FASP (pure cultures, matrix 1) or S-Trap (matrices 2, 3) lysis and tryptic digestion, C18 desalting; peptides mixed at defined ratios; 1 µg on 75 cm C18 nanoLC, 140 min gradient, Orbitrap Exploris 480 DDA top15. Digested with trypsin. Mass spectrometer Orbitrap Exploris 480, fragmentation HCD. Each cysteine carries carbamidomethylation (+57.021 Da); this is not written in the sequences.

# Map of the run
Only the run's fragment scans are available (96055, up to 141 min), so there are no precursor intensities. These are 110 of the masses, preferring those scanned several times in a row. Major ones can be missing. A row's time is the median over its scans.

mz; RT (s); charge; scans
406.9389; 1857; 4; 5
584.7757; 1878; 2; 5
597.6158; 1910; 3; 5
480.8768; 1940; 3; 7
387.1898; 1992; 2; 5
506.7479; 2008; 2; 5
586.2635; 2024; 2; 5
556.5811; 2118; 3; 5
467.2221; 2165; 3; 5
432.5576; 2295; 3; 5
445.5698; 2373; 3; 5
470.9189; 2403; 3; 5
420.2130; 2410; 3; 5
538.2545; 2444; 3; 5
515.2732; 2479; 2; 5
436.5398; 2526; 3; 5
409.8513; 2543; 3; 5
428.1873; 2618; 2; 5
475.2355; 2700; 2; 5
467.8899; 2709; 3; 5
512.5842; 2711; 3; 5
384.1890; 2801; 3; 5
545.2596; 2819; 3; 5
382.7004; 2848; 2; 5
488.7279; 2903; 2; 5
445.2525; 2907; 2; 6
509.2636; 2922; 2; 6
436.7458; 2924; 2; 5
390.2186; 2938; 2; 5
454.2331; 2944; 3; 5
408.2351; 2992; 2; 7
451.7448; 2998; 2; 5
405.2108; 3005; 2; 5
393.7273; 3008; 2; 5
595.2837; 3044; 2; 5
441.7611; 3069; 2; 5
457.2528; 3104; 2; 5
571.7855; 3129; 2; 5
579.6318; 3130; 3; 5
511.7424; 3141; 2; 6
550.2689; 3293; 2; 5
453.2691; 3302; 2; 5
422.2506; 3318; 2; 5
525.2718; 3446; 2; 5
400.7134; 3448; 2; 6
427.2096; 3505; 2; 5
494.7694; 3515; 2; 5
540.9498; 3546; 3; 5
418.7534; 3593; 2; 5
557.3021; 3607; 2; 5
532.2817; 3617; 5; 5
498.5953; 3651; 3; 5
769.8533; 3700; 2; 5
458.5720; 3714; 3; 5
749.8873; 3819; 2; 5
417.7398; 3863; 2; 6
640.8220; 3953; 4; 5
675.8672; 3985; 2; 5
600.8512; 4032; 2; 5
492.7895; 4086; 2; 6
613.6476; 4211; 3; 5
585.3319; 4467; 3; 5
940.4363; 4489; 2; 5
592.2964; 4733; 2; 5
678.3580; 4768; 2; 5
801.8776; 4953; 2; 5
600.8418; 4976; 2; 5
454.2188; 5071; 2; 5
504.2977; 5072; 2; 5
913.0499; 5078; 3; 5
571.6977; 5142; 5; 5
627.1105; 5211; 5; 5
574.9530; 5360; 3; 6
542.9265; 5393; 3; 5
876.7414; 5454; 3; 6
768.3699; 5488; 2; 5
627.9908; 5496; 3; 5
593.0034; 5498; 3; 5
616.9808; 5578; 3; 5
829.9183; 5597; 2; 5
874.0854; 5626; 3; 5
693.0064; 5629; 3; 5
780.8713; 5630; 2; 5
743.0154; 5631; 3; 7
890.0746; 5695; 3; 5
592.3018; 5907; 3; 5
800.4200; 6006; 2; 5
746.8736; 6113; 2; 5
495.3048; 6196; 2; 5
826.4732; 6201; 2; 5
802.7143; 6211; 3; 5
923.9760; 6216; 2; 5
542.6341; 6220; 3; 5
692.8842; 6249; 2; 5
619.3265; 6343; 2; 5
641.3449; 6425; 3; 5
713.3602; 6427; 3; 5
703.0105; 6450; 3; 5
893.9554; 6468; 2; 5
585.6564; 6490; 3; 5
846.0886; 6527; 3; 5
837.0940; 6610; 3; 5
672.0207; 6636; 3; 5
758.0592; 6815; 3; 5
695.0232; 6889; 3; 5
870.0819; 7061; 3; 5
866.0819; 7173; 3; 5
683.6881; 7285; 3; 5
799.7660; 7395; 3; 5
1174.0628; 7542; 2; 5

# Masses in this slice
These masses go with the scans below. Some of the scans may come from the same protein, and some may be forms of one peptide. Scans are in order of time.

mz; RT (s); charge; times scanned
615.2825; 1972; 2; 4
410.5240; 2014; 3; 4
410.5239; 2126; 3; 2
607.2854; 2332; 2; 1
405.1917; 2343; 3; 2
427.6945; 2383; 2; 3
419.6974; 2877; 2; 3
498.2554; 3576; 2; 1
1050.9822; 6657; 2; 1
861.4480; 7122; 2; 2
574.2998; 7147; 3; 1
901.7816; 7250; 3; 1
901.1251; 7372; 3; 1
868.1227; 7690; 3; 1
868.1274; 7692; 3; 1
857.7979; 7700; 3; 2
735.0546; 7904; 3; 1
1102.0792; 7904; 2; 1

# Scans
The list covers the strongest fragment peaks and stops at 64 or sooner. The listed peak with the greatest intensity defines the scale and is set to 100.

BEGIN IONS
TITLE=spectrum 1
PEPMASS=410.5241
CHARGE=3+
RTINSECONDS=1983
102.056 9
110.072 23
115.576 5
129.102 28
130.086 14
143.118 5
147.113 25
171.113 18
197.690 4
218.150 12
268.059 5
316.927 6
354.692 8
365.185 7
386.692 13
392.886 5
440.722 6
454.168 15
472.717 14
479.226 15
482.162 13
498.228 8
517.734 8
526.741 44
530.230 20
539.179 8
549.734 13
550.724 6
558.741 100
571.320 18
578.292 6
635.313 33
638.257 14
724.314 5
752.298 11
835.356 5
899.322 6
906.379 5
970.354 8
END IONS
Rank 1: IGDGDHGVNM[Oxidation]AK (firm)
Protein: PTS-dependent dihydroxyacetone kinase, ADP-binding subunit (dhaL3, Q1MIG5, Rhizobium johnstonii)
Peak annotations:
m/z 147.113: y1
m/z 218.150: y2
m/z 365.185: y3
m/z 479.226: y4
m/z 578.292: y5
m/z 635.313: y6
m/z 386.692: y7²⁺
m/z 472.717: y9²⁺
m/z 530.230: y10²⁺
m/z 558.741: y11²⁺
m/z 171.113: b2
m/z 129.102: y1-H2O
m/z 130.086: y1-NH3
m/z 571.320: y6-CH4SO
m/z 354.692: y7-CH4SO²⁺
m/z 498.228: y10-CH4SO²⁺
m/z 526.741: y11-CH4SO²⁺
m/z 549.734: y11-H2O²⁺
m/z 143.118: a2
m/z 110.072: H immonium

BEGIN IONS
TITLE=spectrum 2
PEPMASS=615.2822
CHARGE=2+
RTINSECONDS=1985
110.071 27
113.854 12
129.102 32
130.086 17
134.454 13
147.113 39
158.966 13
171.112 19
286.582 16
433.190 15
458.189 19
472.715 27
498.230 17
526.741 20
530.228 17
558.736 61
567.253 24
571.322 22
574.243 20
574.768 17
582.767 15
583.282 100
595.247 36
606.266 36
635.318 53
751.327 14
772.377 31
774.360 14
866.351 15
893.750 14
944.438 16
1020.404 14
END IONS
The same neutral mass as scan 1, in a different charge state and at about the same time. Shared peaks include scan 1's b2, y1, y6, y9²⁺, y10²⁺ and y11²⁺.
Rank 1: IGDGDHGVNM[Oxidation]AK (firm)
Protein: PTS-dependent dihydroxyacetone kinase, ADP-binding subunit (dhaL3, Q1MIG5, Rhizobium johnstonii)
Peak annotations:
m/z 147.113: y1
m/z 635.318: y6
m/z 772.377: y7
m/z 944.438: y9
m/z 472.715: y9²⁺
m/z 530.228: y10²⁺
m/z 558.736: y11²⁺
m/z 171.112: b2
m/z 458.189: b5
m/z 595.247: b6
m/z 751.327: b8
m/z 433.190: b9²⁺
m/z 129.102: y1-H2O
m/z 130.086: y1-NH3
m/z 571.322: y6-CH4SO
m/z 498.230: y10-CH4SO²⁺
m/z 526.741: y11-CH4SO²⁺
m/z 567.253: a6
m/z 583.282: precursor-CH4SO²⁺
m/z 606.266: precursor-H2O²⁺
m/z 110.071: H immonium

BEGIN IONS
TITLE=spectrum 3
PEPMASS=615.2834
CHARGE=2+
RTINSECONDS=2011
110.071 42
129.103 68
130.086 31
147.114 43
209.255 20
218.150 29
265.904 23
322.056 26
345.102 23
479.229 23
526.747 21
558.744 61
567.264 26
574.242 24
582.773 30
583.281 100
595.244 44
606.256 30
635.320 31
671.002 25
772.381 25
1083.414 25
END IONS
The same neutral mass as scan 1, at another charge and at about the same time. Recurring here: that scan's y1, y2, y4, y6 and y11²⁺.
Rank 1: IGDGDHGVNM[Oxidation]AK (firm)
Protein: PTS-dependent dihydroxyacetone kinase, ADP-binding subunit (dhaL3, Q1MIG5, Rhizobium johnstonii)
Peak annotations:
m/z 147.114: y1
m/z 218.150: y2
m/z 479.229: y4
m/z 635.320: y6
m/z 772.381: y7
m/z 558.744: y11²⁺
m/z 595.244: b6
m/z 129.103: y1-H2O
m/z 130.086: y1-NH3
m/z 526.747: y11-CH4SO²⁺
m/z 583.281: precursor-CH4SO²⁺
m/z 345.102: GDGD internal
m/z 110.071: H immonium

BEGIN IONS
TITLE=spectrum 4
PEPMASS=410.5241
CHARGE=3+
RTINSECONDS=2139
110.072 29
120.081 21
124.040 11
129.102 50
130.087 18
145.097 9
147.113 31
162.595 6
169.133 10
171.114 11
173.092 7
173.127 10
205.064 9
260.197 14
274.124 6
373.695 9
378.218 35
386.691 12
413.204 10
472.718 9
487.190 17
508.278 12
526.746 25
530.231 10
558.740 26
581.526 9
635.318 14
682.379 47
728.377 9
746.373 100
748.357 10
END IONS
Same precursor as scan 1, but 3 min later. Recurring here: that scan's b2, y1, y6, y7²⁺, y9²⁺, y10²⁺ and y11²⁺.
Rank 1: IGDGDHGVNM[Oxidation]AK (firm)
Protein: PTS-dependent dihydroxyacetone kinase, ADP-binding subunit (dhaL3, Q1MIG5, Rhizobium johnstonii)
Peak annotations:
m/z 147.113: y1
m/z 635.318: y6
m/z 386.691: y7²⁺
m/z 472.718: y9²⁺
m/z 530.231: y10²⁺
m/z 558.740: y11²⁺
m/z 171.114: b2
m/z 129.102: y1-H2O
m/z 130.087: y1-NH3
m/z 526.746: y11-CH4SO²⁺
m/z 110.072: H immonium

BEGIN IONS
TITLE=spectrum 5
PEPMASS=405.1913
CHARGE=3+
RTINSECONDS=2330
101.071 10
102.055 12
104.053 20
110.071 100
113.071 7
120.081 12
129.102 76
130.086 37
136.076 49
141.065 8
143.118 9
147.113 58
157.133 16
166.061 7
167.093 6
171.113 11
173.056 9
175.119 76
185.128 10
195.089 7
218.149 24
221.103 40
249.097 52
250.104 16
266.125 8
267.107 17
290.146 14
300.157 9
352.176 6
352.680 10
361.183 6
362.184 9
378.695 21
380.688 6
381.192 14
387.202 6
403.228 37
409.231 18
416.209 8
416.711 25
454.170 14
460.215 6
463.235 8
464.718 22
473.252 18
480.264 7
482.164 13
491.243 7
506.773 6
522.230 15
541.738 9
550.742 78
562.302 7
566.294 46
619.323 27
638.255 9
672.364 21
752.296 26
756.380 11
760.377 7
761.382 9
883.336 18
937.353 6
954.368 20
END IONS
Compared with scan 2, the neutral mass is about 16.00 Da lighter. Recurring here: scan 2's b2 and y1. Moved by the same mass, divided by the ion's charge: scan 2's y6 to 619.323, y7 to 756.380, y9²⁺ to 464.718, y10²⁺ to 522.230, y11²⁺ to 550.742.
Rank 1: IGDGDHGVNMAK (firm)
Protein: PTS-dependent dihydroxyacetone kinase, ADP-binding subunit (dhaL3, Q1MIG5, Rhizobium johnstonii)
Peak annotations:
m/z 147.113: y1
m/z 218.149: y2
m/z 463.235: y4
m/z 562.302: y5
m/z 619.323: y6
m/z 756.380: y7
m/z 378.695: y7²⁺
m/z 464.718: y9²⁺
m/z 522.230: y10²⁺
m/z 550.742: y11²⁺
m/z 171.113: b2
m/z 129.102: y1-H2O
m/z 130.086: y1-NH3
m/z 541.738: y11-H2O²⁺
m/z 143.118: a2
m/z 104.053: M immonium
m/z 110.071: H immonium

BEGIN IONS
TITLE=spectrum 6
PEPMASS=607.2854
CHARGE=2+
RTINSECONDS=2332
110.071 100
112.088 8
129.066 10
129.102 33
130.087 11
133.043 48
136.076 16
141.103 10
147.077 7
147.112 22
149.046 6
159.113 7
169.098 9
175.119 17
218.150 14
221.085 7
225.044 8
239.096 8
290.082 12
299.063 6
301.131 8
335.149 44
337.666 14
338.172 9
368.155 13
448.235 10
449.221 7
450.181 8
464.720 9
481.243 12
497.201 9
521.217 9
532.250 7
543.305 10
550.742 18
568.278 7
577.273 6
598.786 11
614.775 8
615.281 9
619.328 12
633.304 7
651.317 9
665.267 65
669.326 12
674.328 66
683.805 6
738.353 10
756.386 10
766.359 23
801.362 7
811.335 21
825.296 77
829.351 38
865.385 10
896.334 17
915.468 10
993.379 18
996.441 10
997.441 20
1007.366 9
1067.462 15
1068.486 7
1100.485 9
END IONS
The same neutral mass as scan 5, in a different charge state and at about the same time. Shared peaks include that scan's y1, y2, y6, y7, y9²⁺ and y11²⁺.
Rank 1: IGDGDHGVNMAK (firm)
Protein: PTS-dependent dihydroxyacetone kinase, ADP-binding subunit (dhaL3, Q1MIG5, Rhizobium johnstonii)
Peak annotations:
m/z 147.112: y1
m/z 218.150: y2
m/z 619.328: y6
m/z 756.386: y7
m/z 464.720: y9²⁺
m/z 1100.485: y11
m/z 550.742: y11²⁺
m/z 865.385: b9
m/z 1067.462: b11
m/z 129.102: y1-H2O
m/z 130.087: y1-NH3
m/z 110.071: H immonium

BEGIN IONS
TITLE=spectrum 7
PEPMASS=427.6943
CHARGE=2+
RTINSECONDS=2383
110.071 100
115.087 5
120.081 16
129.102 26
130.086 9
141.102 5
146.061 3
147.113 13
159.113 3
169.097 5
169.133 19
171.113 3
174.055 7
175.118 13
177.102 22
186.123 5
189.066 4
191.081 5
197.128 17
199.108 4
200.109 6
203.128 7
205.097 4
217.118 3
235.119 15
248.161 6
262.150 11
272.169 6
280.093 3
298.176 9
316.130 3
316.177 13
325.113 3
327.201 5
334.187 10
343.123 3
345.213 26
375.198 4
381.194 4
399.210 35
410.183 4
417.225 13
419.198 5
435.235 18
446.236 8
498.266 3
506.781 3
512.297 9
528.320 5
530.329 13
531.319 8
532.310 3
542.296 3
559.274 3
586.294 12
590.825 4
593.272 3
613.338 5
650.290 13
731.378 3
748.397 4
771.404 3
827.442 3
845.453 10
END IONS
Rank 1: GFGM[Oxidation]AAER (good)
Protein: PTS-dependent dihydroxyacetone kinase, ADP-binding subunit (dhaL3, Q1MIG5, Rhizobium johnstonii)
Peak annotations:
m/z 175.118: y1
m/z 375.198: y3
m/z 446.236: y4
m/z 593.272: y5
m/z 650.290: y6
m/z 205.097: b2
m/z 586.294: y6-CH4SO
m/z 177.102: a2
m/z 120.081: F immonium

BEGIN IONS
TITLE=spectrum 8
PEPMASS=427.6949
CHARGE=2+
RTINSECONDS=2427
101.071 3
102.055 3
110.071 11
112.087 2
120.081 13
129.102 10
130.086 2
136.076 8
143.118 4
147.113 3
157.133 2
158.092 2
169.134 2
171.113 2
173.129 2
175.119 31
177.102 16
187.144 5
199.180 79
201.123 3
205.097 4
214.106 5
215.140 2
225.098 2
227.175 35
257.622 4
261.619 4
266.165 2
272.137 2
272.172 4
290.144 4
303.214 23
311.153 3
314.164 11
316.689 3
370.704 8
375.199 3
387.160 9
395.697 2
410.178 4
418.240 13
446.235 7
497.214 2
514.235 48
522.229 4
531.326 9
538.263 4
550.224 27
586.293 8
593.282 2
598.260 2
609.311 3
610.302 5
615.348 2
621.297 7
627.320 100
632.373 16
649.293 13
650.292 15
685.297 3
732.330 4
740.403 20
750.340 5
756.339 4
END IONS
The same precursor as scan 7. Shared peaks include scan 7's b2, y1, y3, y4 and y6.
Rank 1: GFGM[Oxidation]AAER (good)
Protein: PTS-dependent dihydroxyacetone kinase, ADP-binding subunit (dhaL3, Q1MIG5, Rhizobium johnstonii)
Peak annotations:
m/z 175.119: y1
m/z 375.199: y3
m/z 446.235: y4
m/z 650.292: y6
m/z 205.097: b2
m/z 158.092: y1-NH3
m/z 586.293: y6-CH4SO
m/z 177.102: a2
m/z 395.697: precursor-CH4SO²⁺
m/z 102.055: E immonium
m/z 112.087: R-NH3 immonium
m/z 120.081: F immonium
Probably co-isolated: DRDYVTIDKR (3+), giving b2 272.137, y2 303.214, b3 387.160, y3 418.240, y4 531.326, b4 550.224, y5 632.373, b5 649.293, b6 750.340

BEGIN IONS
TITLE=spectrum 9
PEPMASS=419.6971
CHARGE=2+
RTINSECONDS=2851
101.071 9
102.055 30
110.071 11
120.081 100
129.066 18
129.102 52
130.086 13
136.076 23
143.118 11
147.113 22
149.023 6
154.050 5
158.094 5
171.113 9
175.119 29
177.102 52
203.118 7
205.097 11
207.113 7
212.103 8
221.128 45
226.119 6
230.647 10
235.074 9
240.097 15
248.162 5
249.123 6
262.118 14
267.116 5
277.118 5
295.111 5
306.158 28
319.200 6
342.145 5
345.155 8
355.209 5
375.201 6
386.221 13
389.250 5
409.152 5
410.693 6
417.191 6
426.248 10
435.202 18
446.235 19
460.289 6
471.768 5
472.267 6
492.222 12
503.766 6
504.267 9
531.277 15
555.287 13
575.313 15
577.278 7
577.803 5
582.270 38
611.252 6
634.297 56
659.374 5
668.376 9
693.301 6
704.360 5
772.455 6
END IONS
Against scan 7, this peptide measures about 15.99 Da lighter. Recurring here: scan 7's b2, y1, y3 and y4. Shifted by that mass: that scan's y5 to 577.278, y6 to 634.297.
Rank 1: GFGMAAER (firm)
Protein: PTS-dependent dihydroxyacetone kinase, ADP-binding subunit (dhaL3, Q1MIG5, Rhizobium johnstonii)
Peak annotations:
m/z 175.119: y1
m/z 375.201: y3
m/z 446.235: y4
m/z 577.278: y5
m/z 634.297: y6
m/z 205.097: b2
m/z 262.118: b3
m/z 158.094: y1-NH3
m/z 177.102: a2
m/z 410.693: precursor-H2O²⁺
m/z 102.055: E immonium
m/z 120.081: F immonium
Probably co-isolated: TFSM[Oxidation]IKPDATK (3+), giving y1 147.113, y2 248.162, b2 249.123, y3 319.200, y5 531.277, y6 659.374, y7 772.455

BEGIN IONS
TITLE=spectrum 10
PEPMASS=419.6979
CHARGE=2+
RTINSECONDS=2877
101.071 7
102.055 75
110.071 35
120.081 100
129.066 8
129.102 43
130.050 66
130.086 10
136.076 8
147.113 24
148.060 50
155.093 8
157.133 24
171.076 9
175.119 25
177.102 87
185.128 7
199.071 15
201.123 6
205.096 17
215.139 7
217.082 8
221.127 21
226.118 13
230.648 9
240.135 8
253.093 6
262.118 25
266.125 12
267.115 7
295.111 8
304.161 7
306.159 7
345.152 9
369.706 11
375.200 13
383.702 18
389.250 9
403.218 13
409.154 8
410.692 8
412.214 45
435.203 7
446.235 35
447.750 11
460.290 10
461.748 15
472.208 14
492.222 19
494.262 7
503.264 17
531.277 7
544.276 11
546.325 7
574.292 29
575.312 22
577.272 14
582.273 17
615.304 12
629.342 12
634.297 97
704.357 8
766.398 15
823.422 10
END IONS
Same precursor as scan 9 and at about the same time. The peaks in common include scan 9's b2, b3, y1, y3, y4, y5 and y6.
Rank 1: GFGMAAER (firm)
Protein: PTS-dependent dihydroxyacetone kinase, ADP-binding subunit (dhaL3, Q1MIG5, Rhizobium johnstonii)
Peak annotations:
m/z 175.119: y1
m/z 304.161: y2
m/z 375.200: y3
m/z 446.235: y4
m/z 577.272: y5
m/z 634.297: y6
m/z 205.096: b2
m/z 262.118: b3
m/z 177.102: a2
m/z 410.692: precursor-H2O²⁺
m/z 102.055: E immonium
m/z 120.081: F immonium
Probably co-isolated: M[Oxidation]FNFEDANKK (3+), giving y1 147.113, b2 295.111, y3 389.250, b3 409.154, y4 460.290, y5 575.312, y6 704.357

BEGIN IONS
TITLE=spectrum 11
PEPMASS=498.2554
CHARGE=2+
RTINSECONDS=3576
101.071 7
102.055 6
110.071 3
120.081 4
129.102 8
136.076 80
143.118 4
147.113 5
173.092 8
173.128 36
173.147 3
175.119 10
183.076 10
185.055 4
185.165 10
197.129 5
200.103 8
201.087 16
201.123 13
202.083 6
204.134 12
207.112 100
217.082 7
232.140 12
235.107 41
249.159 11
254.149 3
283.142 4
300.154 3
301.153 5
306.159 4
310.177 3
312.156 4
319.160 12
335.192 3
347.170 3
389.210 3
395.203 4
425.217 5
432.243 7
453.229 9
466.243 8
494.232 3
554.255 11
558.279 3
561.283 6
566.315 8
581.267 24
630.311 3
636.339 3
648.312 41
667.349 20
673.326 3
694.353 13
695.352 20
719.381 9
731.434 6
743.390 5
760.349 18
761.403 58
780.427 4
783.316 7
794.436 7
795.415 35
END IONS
Rank 1: AYLSEIDGK (firm)
Protein: PTS-dependent dihydroxyacetone kinase, ADP-binding subunit (dhaL3, Q1MIG5, Rhizobium johnstonii)
Peak annotations:
m/z 147.113: y1
m/z 204.134: y2
m/z 319.160: y3
m/z 432.243: y4
m/z 561.283: y5
m/z 648.312: y6
m/z 761.403: y7
m/z 235.107: b2
m/z 129.102: y1-H2O
m/z 301.153: y3-H2O
m/z 630.311: y6-H2O
m/z 743.390: y7-H2O
m/z 207.112: a2
m/z 173.128: LS-CO internal
m/z 201.123: LS internal
m/z 217.082: SE internal
m/z 102.055: E immonium
m/z 136.076: Y immonium
Probably co-isolated: EAVLDAYGR (2+), giving y1 175.119, b2 201.087, y2 232.140, b3 300.154, y3 395.203, y4 466.243, y5 581.267, y6 694.353

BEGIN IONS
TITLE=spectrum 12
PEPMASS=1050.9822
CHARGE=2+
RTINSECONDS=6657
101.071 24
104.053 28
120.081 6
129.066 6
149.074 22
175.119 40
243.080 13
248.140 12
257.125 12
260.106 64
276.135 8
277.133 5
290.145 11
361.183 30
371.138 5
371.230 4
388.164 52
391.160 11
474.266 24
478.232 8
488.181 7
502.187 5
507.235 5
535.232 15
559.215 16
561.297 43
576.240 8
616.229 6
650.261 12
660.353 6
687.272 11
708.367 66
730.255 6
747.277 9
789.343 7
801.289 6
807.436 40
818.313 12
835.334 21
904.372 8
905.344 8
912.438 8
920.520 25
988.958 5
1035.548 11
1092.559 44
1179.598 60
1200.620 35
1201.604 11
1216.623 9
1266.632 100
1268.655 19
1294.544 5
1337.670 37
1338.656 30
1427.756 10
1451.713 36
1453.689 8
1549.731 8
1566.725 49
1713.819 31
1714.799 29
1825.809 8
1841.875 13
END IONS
Rank 1: MQQFDNASSGDIVFSLADR (firm)
Protein: PTS-dependent dihydroxyacetone kinase, ADP-binding subunit (dhaL3, Q1MIG5, Rhizobium johnstonii)
Peak annotations:
m/z 175.119: y1
m/z 290.145: y2
m/z 361.183: y3
m/z 474.266: y4
m/z 561.297: y5
m/z 708.367: y6
m/z 807.436: y7
m/z 920.520: y8
m/z 1035.548: y9
m/z 1092.559: y10
m/z 1179.598: y11
m/z 1266.632: y12
m/z 1337.670: y13
m/z 1451.713: y14
m/z 1566.725: y15
m/z 1713.819: y16
m/z 1841.875: y17
m/z 260.106: b2
m/z 388.164: b3
m/z 535.232: b4
m/z 650.261: b5
m/z 835.334: b7
m/z 1294.544: b12
m/z 912.438: y17-H2O²⁺
m/z 243.080: b2-NH3
m/z 371.138: b3-NH3
m/z 747.277: b6-NH3
m/z 818.313: b7-NH3
m/z 905.344: b8-NH3
m/z 507.235: a4
m/z 248.140: QF-CO internal
m/z 257.125: QQ internal
m/z 276.135: QF internal
m/z 391.160: QFD internal
m/z 101.071: Q immonium
m/z 104.053: M immonium
m/z 120.081: F immonium

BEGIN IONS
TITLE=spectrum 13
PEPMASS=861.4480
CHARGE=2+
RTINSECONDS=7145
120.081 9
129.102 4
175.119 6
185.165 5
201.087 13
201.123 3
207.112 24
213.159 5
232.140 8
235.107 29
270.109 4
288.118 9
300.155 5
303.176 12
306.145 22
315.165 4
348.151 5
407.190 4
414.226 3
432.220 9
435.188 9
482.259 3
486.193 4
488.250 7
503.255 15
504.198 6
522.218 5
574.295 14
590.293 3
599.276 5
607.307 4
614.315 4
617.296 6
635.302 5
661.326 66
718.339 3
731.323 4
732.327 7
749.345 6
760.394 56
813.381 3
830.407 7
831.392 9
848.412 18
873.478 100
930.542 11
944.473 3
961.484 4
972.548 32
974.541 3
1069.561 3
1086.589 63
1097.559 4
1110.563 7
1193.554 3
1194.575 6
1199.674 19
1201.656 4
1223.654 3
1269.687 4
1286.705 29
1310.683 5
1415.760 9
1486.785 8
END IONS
Rank 1: SFAESLNVLVSAAEAGR isolated at M+1 (firm)
Protein: PTS-dependent dihydroxyacetone kinase, ADP-binding subunit (dhaL3, Q1MIG5, Rhizobium johnstonii)
Peak annotations:
m/z 175.119: y1
m/z 232.140: y2
m/z 303.176: y3
m/z 432.220: y4
m/z 503.255: y5
m/z 574.295: y6
m/z 661.326: y7
m/z 760.394: y8
m/z 873.478: y9
m/z 972.548: y10
m/z 1086.589: y11
m/z 1199.674: y12
m/z 1286.705: y13
m/z 1486.785: y15
m/z 235.107: b2
m/z 306.145: b3
m/z 435.188: b4
m/z 522.218: b5
m/z 635.302: b6
m/z 749.345: b7
m/z 848.412: b8
m/z 1069.561: y11-NH3
m/z 1269.687: y13-NH3
m/z 617.296: b6-H2O
m/z 830.407: b8-H2O
m/z 831.392: b8-NH3
m/z 944.473: b9-NH3
m/z 207.112: a2
m/z 407.190: a4
m/z 607.307: a6
m/z 185.165: VL-CO internal
m/z 201.087: AE internal
m/z 201.123: SL internal
m/z 213.159: VL internal
m/z 270.109: AES-H2O internal
m/z 288.118: AES internal
m/z 315.165: SLN internal
m/z 120.081: F immonium

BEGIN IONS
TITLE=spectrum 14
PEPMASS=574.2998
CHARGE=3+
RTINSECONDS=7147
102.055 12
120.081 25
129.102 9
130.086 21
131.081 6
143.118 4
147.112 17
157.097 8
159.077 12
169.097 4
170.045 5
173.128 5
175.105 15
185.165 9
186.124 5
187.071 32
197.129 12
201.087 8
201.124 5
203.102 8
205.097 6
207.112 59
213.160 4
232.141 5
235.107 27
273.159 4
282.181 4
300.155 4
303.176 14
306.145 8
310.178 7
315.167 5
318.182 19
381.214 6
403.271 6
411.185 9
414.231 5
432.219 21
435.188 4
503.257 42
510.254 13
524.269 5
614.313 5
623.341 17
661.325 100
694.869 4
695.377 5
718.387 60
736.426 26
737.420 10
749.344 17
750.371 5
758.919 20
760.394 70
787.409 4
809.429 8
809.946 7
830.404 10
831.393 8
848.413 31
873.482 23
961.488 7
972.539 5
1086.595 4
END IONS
Rank 1: SFAESLNVLVSAAEAGR (firm)
Protein: PTS-dependent dihydroxyacetone kinase, ADP-binding subunit (dhaL3, Q1MIG5, Rhizobium johnstonii)
Peak annotations:
m/z 232.141: y2
m/z 303.176: y3
m/z 432.219: y4
m/z 503.257: y5
m/z 661.325: y7
m/z 760.394: y8
m/z 873.482: y9
m/z 972.539: y10
m/z 1086.595: y11
m/z 235.107: b2
m/z 306.145: b3
m/z 435.188: b4
m/z 749.344: b7
m/z 848.413: b8
m/z 961.488: b9
m/z 830.404: b8-H2O
m/z 831.393: b8-NH3
m/z 207.112: a2
m/z 131.081: SA-CO internal
m/z 159.077: SA internal
m/z 173.128: SL-CO internal
m/z 185.165: VL-CO internal
m/z 201.087: AE internal
m/z 201.124: SL internal
m/z 213.160: VL internal
m/z 315.167: SLN internal
m/z 414.231: SLNV internal
m/z 102.055: E immonium
m/z 120.081: F immonium

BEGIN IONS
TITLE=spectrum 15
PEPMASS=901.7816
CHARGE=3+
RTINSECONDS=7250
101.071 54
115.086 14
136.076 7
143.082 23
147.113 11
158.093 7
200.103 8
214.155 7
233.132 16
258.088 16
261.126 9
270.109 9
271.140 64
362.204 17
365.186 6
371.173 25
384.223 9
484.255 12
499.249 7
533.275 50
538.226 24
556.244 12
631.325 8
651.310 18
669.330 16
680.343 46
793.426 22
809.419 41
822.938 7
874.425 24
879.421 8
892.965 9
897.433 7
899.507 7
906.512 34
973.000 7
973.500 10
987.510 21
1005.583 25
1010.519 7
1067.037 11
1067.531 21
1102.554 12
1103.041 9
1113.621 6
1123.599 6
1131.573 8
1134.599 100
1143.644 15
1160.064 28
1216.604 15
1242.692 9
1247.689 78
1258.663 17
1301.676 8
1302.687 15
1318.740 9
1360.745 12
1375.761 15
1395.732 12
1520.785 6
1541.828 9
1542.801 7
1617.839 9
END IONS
Rank 1: AAQIDAGMFSAMLHN[Deamidated]GLEGIQAIGSAK isolated at M+1 (fair)
Protein: PTS-dependent dihydroxyacetone kinase, ADP-binding subunit (dhaL3, Q1MIG5, Rhizobium johnstonii), if the peptide is right
Peak annotations:
m/z 147.113: y1
m/z 362.204: y4
m/z 1143.644: y12
m/z 1258.663: y13
m/z 1395.732: y14
m/z 973.000: y19²⁺
m/z 1067.037: y21²⁺
m/z 1102.554: y22²⁺
m/z 1160.064: y23²⁺
m/z 1216.604: y24²⁺
m/z 143.082: b2
m/z 271.140: b3
m/z 384.223: b4
m/z 499.249: b5
m/z 115.086: a2
m/z 101.071: Q immonium
m/z 973.500: y19²⁺ 13C
m/z 1067.531: y21²⁺ 13C

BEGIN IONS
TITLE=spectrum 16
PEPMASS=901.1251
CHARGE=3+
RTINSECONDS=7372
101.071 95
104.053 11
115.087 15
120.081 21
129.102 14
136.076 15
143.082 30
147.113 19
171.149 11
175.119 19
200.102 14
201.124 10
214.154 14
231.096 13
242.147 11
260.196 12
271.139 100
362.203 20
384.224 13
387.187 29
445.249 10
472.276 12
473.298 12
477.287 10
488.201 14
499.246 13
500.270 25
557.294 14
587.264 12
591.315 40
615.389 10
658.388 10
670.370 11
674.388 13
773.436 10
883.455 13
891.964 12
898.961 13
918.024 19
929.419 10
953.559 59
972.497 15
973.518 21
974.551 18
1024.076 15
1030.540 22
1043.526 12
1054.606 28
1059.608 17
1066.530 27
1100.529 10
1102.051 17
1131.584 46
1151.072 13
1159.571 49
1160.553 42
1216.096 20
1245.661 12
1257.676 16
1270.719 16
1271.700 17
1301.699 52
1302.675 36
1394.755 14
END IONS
Rank 1: AAQIDAGMFSAMLHNGLEGIQAIGSAK (good)
Protein: PTS-dependent dihydroxyacetone kinase, ADP-binding subunit (dhaL3, Q1MIG5, Rhizobium johnstonii)
Peak annotations:
m/z 147.113: y1
m/z 362.203: y4
m/z 674.388: y7
m/z 973.518: y10
m/z 1257.676: y13
m/z 1394.755: y14
m/z 898.961: y18²⁺
m/z 972.497: y19²⁺
m/z 1066.530: y21²⁺
m/z 1102.051: y22²⁺
m/z 1159.571: y23²⁺
m/z 1216.096: y24²⁺
m/z 143.082: b2
m/z 271.139: b3
m/z 384.224: b4
m/z 499.246: b5
m/z 929.419: b18²⁺
m/z 129.102: y1-H2O
m/z 201.124: y2-NH3
m/z 1151.072: y23-NH3²⁺
m/z 115.087: a2
m/z 242.147: AIG internal
m/z 101.071: Q immonium
m/z 104.053: M immonium
m/z 120.081: F immonium

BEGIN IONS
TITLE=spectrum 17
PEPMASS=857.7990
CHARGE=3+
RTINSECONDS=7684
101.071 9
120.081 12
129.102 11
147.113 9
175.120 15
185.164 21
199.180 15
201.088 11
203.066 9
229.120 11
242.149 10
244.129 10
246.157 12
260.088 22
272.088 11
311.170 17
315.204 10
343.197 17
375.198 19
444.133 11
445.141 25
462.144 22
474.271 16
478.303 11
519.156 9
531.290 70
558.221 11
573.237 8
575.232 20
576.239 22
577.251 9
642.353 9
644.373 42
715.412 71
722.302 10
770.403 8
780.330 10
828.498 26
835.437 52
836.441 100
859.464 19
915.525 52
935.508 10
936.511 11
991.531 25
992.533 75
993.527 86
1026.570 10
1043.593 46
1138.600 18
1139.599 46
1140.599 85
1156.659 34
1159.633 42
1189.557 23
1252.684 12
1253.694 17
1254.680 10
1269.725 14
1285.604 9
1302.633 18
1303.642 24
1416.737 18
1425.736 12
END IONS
Rank 1: SVGVLDAGATSCALILQSLALGVEAR (firm)
Protein: PTS-dependent dihydroxyacetone kinase, ADP-binding subunit (dhaL3, Q1MIG5, Rhizobium johnstonii)
Peak annotations:
m/z 175.120: y1
m/z 246.157: y2
m/z 375.198: y3
m/z 474.271: y4
m/z 531.290: y5
m/z 644.373: y6
m/z 715.412: y7
m/z 828.498: y8
m/z 915.525: y9
m/z 1043.593: y10
m/z 1156.659: y11
m/z 244.129: b3
m/z 343.197: b4
m/z 642.353: b7
m/z 770.403: b9
m/z 1189.557: b13
m/z 1302.633: b14
m/z 229.120: y4-NH3²⁺
m/z 1026.570: y10-NH3
m/z 992.533: y20-NH3²⁺
m/z 315.204: a4
m/z 242.149: ALG internal
m/z 101.071: Q immonium
m/z 1303.642: b14 13C
Probably co-isolated: DSSGDLFGVPMEAFLK (2+), giving y1 147.113, b2 203.066, y4 478.303, b6 575.232, b7 722.302, y7 835.437, y9 991.531, y10 1138.600

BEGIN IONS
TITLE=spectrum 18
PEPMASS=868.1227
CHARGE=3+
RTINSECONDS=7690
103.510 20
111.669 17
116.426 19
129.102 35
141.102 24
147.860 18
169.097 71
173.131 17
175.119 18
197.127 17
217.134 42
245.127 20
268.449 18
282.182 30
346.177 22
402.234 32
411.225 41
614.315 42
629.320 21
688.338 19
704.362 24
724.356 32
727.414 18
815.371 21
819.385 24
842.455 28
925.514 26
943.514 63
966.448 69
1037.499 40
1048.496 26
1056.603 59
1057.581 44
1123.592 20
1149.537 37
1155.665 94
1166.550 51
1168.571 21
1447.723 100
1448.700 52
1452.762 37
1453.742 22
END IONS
Rank 1: VGDKTLLDTLVPAIEAFDLANSDGK (good)
Protein: PTS-dependent dihydroxyacetone kinase, ADP-binding subunit (dhaL3, Q1MIG5, Rhizobium johnstonii)
Peak annotations:
m/z 704.362: y7
m/z 819.385: y8
m/z 966.448: y9
m/z 1037.499: y10
m/z 1166.550: y11
m/z 1447.723: y14
m/z 724.356: y14²⁺
m/z 842.455: b8
m/z 943.514: b9
m/z 1056.603: b10
m/z 1155.665: b11
m/z 925.514: b9-H2O
m/z 129.102: a2
m/z 141.102: PA-CO internal
m/z 169.097: PA internal
m/z 197.127: VP internal
m/z 282.182: PAI internal
m/z 411.225: PAIE internal

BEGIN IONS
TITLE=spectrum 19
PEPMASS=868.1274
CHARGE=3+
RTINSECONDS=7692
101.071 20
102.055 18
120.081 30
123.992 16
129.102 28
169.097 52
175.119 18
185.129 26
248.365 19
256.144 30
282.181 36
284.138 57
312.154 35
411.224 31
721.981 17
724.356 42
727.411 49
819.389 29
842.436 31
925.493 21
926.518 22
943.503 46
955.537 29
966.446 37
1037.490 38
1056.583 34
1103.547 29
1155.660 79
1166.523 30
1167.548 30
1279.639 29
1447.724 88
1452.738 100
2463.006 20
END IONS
The same precursor as scan 18 and at about the same time. The peaks in common include scan 18's b9, b10, b11, y8, y9, y10, y14 and y14²⁺.
Rank 1: VGDKTLLDTLVPAIEAFDLANSDGK (good)
Protein: PTS-dependent dihydroxyacetone kinase, ADP-binding subunit (dhaL3, Q1MIG5, Rhizobium johnstonii)
Peak annotations:
m/z 819.389: y8
m/z 966.446: y9
m/z 1037.490: y10
m/z 1166.523: y11
m/z 1279.639: y12
m/z 1447.724: y14
m/z 724.356: y14²⁺
m/z 943.503: b9
m/z 1056.583: b10
m/z 1155.660: b11
m/z 925.493: b9-H2O
m/z 129.102: a2
m/z 169.097: PA internal
m/z 185.129: AI internal
m/z 282.181: PAI internal
m/z 411.224: PAIE internal
m/z 102.055: E immonium
m/z 120.081: F immonium

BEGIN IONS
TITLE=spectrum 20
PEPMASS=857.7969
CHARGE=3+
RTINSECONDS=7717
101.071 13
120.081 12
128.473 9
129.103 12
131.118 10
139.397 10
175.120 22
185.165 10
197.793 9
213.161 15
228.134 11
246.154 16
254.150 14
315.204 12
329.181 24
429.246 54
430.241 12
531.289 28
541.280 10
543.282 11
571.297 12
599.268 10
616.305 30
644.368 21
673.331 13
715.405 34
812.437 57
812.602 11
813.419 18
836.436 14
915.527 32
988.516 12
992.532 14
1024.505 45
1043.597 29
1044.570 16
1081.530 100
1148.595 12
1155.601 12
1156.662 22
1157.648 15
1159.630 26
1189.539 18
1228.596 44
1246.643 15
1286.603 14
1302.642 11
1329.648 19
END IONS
The same precursor as scan 17. Shared peaks include that scan's y1, y2, y5, y6, y7, y9, y10 and y11.
Rank 1: SVGVLDAGATSCALILQSLALGVEAR (good)
Protein: PTS-dependent dihydroxyacetone kinase, ADP-binding subunit (dhaL3, Q1MIG5, Rhizobium johnstonii)
Peak annotations:
m/z 175.120: y1
m/z 246.154: y2
m/z 531.289: y5
m/z 644.368: y6
m/z 715.405: y7
m/z 915.527: y9
m/z 1043.597: y10
m/z 1156.662: y11
m/z 1189.539: b13
m/z 1302.642: b14
m/z 992.532: y20-NH3²⁺
m/z 329.181: LQS internal
m/z 101.071: Q immonium

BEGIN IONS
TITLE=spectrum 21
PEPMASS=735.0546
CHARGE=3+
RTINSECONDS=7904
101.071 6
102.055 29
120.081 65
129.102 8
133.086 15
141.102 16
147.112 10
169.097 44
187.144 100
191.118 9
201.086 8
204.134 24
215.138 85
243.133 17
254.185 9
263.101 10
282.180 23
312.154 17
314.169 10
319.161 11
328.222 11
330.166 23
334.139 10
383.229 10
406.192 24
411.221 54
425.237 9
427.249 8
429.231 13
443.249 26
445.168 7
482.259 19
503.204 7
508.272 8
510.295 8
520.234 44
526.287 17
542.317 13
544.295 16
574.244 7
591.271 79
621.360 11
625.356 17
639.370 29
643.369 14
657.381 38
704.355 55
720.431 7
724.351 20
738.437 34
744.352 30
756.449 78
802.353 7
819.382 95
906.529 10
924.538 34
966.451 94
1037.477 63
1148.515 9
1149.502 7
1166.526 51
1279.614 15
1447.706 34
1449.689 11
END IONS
Compared with scan 18, the neutral mass is about 399.20 Da lighter. The peaks in common include scan 18's y7, y8, y9, y11, y14 and y14²⁺. Moved by the same mass: scan 18's b8 to 443.249 (b4 here), b11 to 756.449 (b7 here).
Rank 1: TLLDTLVPAIEAFDLANSDGK (firm)
Protein: PTS-dependent dihydroxyacetone kinase, ADP-binding subunit (dhaL3, Q1MIG5, Rhizobium johnstonii)
Peak annotations:
m/z 147.112: y1
m/z 204.134: y2
m/z 319.161: y3
m/z 406.192: y4
m/z 520.234: y5
m/z 591.271: y6
m/z 704.355: y7
m/z 819.382: y8
m/z 966.451: y9
m/z 1166.526: y11
m/z 1279.614: y12
m/z 1447.706: y14
m/z 724.351: y14²⁺
m/z 215.138: b2
m/z 328.222: b3
m/z 443.249: b4
m/z 544.295: b5
m/z 657.381: b6
m/z 756.449: b7
m/z 924.538: b9
m/z 129.102: y1-H2O
m/z 503.204: y5-NH3
m/z 574.244: y6-NH3
m/z 802.353: y8-NH3
m/z 1148.515: y11-H2O
m/z 1149.502: y11-NH3
m/z 425.237: b4-H2O
m/z 526.287: b5-H2O
m/z 639.370: b6-H2O
m/z 738.437: b7-H2O
m/z 906.529: b9-H2O
m/z 187.144: a2
m/z 141.102: PA-CO internal
m/z 169.097: PA internal
m/z 201.086: EA internal
m/z 243.133: IE internal
m/z 263.101: FD internal
m/z 282.180: PAI internal
m/z 312.154: LDT-H2O internal
m/z 314.169: AIE internal
m/z 330.166: LDT internal
m/z 334.139: AFD internal
m/z 411.221: PAIE internal
m/z 429.231: DTLV internal
m/z 482.259: PAIEA internal
m/z 102.055: E immonium
m/z 120.081: F immonium

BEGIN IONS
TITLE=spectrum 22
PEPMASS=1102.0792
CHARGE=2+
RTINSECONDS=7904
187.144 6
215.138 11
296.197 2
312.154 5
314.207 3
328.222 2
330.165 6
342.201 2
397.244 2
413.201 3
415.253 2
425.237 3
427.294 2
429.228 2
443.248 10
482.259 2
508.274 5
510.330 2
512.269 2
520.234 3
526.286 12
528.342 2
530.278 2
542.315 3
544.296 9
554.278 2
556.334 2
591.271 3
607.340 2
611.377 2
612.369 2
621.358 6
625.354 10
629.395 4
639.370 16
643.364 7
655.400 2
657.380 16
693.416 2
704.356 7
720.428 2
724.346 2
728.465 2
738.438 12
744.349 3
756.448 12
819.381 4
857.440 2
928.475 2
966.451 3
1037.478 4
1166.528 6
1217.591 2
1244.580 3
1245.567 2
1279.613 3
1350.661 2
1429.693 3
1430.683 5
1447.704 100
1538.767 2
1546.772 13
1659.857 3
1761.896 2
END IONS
Same neutral mass as scan 21, at another charge and at about the same time. Recurring here: that scan's y5, y6, y7, y8, y9, y11, y12 and y14.
Rank 1: TLLDTLVPAIEAFDLANSDGK (firm)
Protein: PTS-dependent dihydroxyacetone kinase, ADP-binding subunit (dhaL3, Q1MIG5, Rhizobium johnstonii)
Peak annotations:
m/z 520.234: y5
m/z 591.271: y6
m/z 704.356: y7
m/z 819.381: y8
m/z 966.451: y9
m/z 1037.478: y10
m/z 1166.528: y11
m/z 1279.613: y12
m/z 1350.661: y13
m/z 1447.704: y14
m/z 1546.772: y15
m/z 1659.857: y16
m/z 215.138: b2
m/z 328.222: b3
m/z 443.248: b4
m/z 544.296: b5
m/z 657.380: b6
m/z 756.448: b7
m/z 1429.693: y14-H2O
m/z 1430.683: y14-NH3
m/z 425.237: b4-H2O
m/z 526.286: b5-H2O
m/z 639.370: b6-H2O
m/z 738.438: b7-H2O
m/z 187.144: a2
m/z 415.253: a4
m/z 296.197: TLV-H2O internal
m/z 312.154: LDT-H2O internal
m/z 314.207: TLV internal
m/z 330.165: LDT internal
m/z 342.201: LLD internal
m/z 482.259: PAIEA internal

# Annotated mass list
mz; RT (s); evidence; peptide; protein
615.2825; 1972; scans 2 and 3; IGDGDHGVNM[Oxidation]AK; dhaL3
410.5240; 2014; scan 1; IGDGDHGVNM[Oxidation]AK; dhaL3
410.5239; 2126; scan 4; IGDGDHGVNM[Oxidation]AK; dhaL3
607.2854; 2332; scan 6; IGDGDHGVNMAK; dhaL3
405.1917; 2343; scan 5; IGDGDHGVNMAK; dhaL3
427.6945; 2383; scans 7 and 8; GFGM[Oxidation]AAER; dhaL3
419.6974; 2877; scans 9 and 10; GFGMAAER; dhaL3
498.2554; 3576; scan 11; AYLSEIDGK; dhaL3
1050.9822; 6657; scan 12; MQQFDNASSGDIVFSLADR; dhaL3
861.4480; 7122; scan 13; SFAESLNVLVSAAEAGR isolated at M+1; dhaL3
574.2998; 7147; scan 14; SFAESLNVLVSAAEAGR; dhaL3
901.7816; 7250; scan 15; AAQIDAGMFSAMLHN[Deamidated]GLEGIQAIGSAK isolated at M+1 (uncertain); dhaL3, if the peptide is right
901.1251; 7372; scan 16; AAQIDAGMFSAMLHNGLEGIQAIGSAK; dhaL3
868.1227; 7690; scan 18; VGDKTLLDTLVPAIEAFDLANSDGK; dhaL3
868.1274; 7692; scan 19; VGDKTLLDTLVPAIEAFDLANSDGK; dhaL3
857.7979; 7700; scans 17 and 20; SVGVLDAGATSCALILQSLALGVEAR; dhaL3
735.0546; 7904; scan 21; TLLDTLVPAIEAFDLANSDGK; dhaL3
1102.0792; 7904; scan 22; TLLDTLVPAIEAFDLANSDGK; dhaL3

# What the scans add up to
- Scans 1, 2, 3, 4, 5, 6, 7, 8, 9, 10, 11, 12, 13, 14, 16, 17, 18, 19, 20, 21 and 22: 9 peptides of PTS-dependent dihydroxyacetone kinase, ADP-binding subunit (dhaL3, Q1MIG5, Rhizobium johnstonii). These scans cover residues 1-19, 25-53, 98-166 and 186-211 of its 216 residues. Scan 15 may belong here too.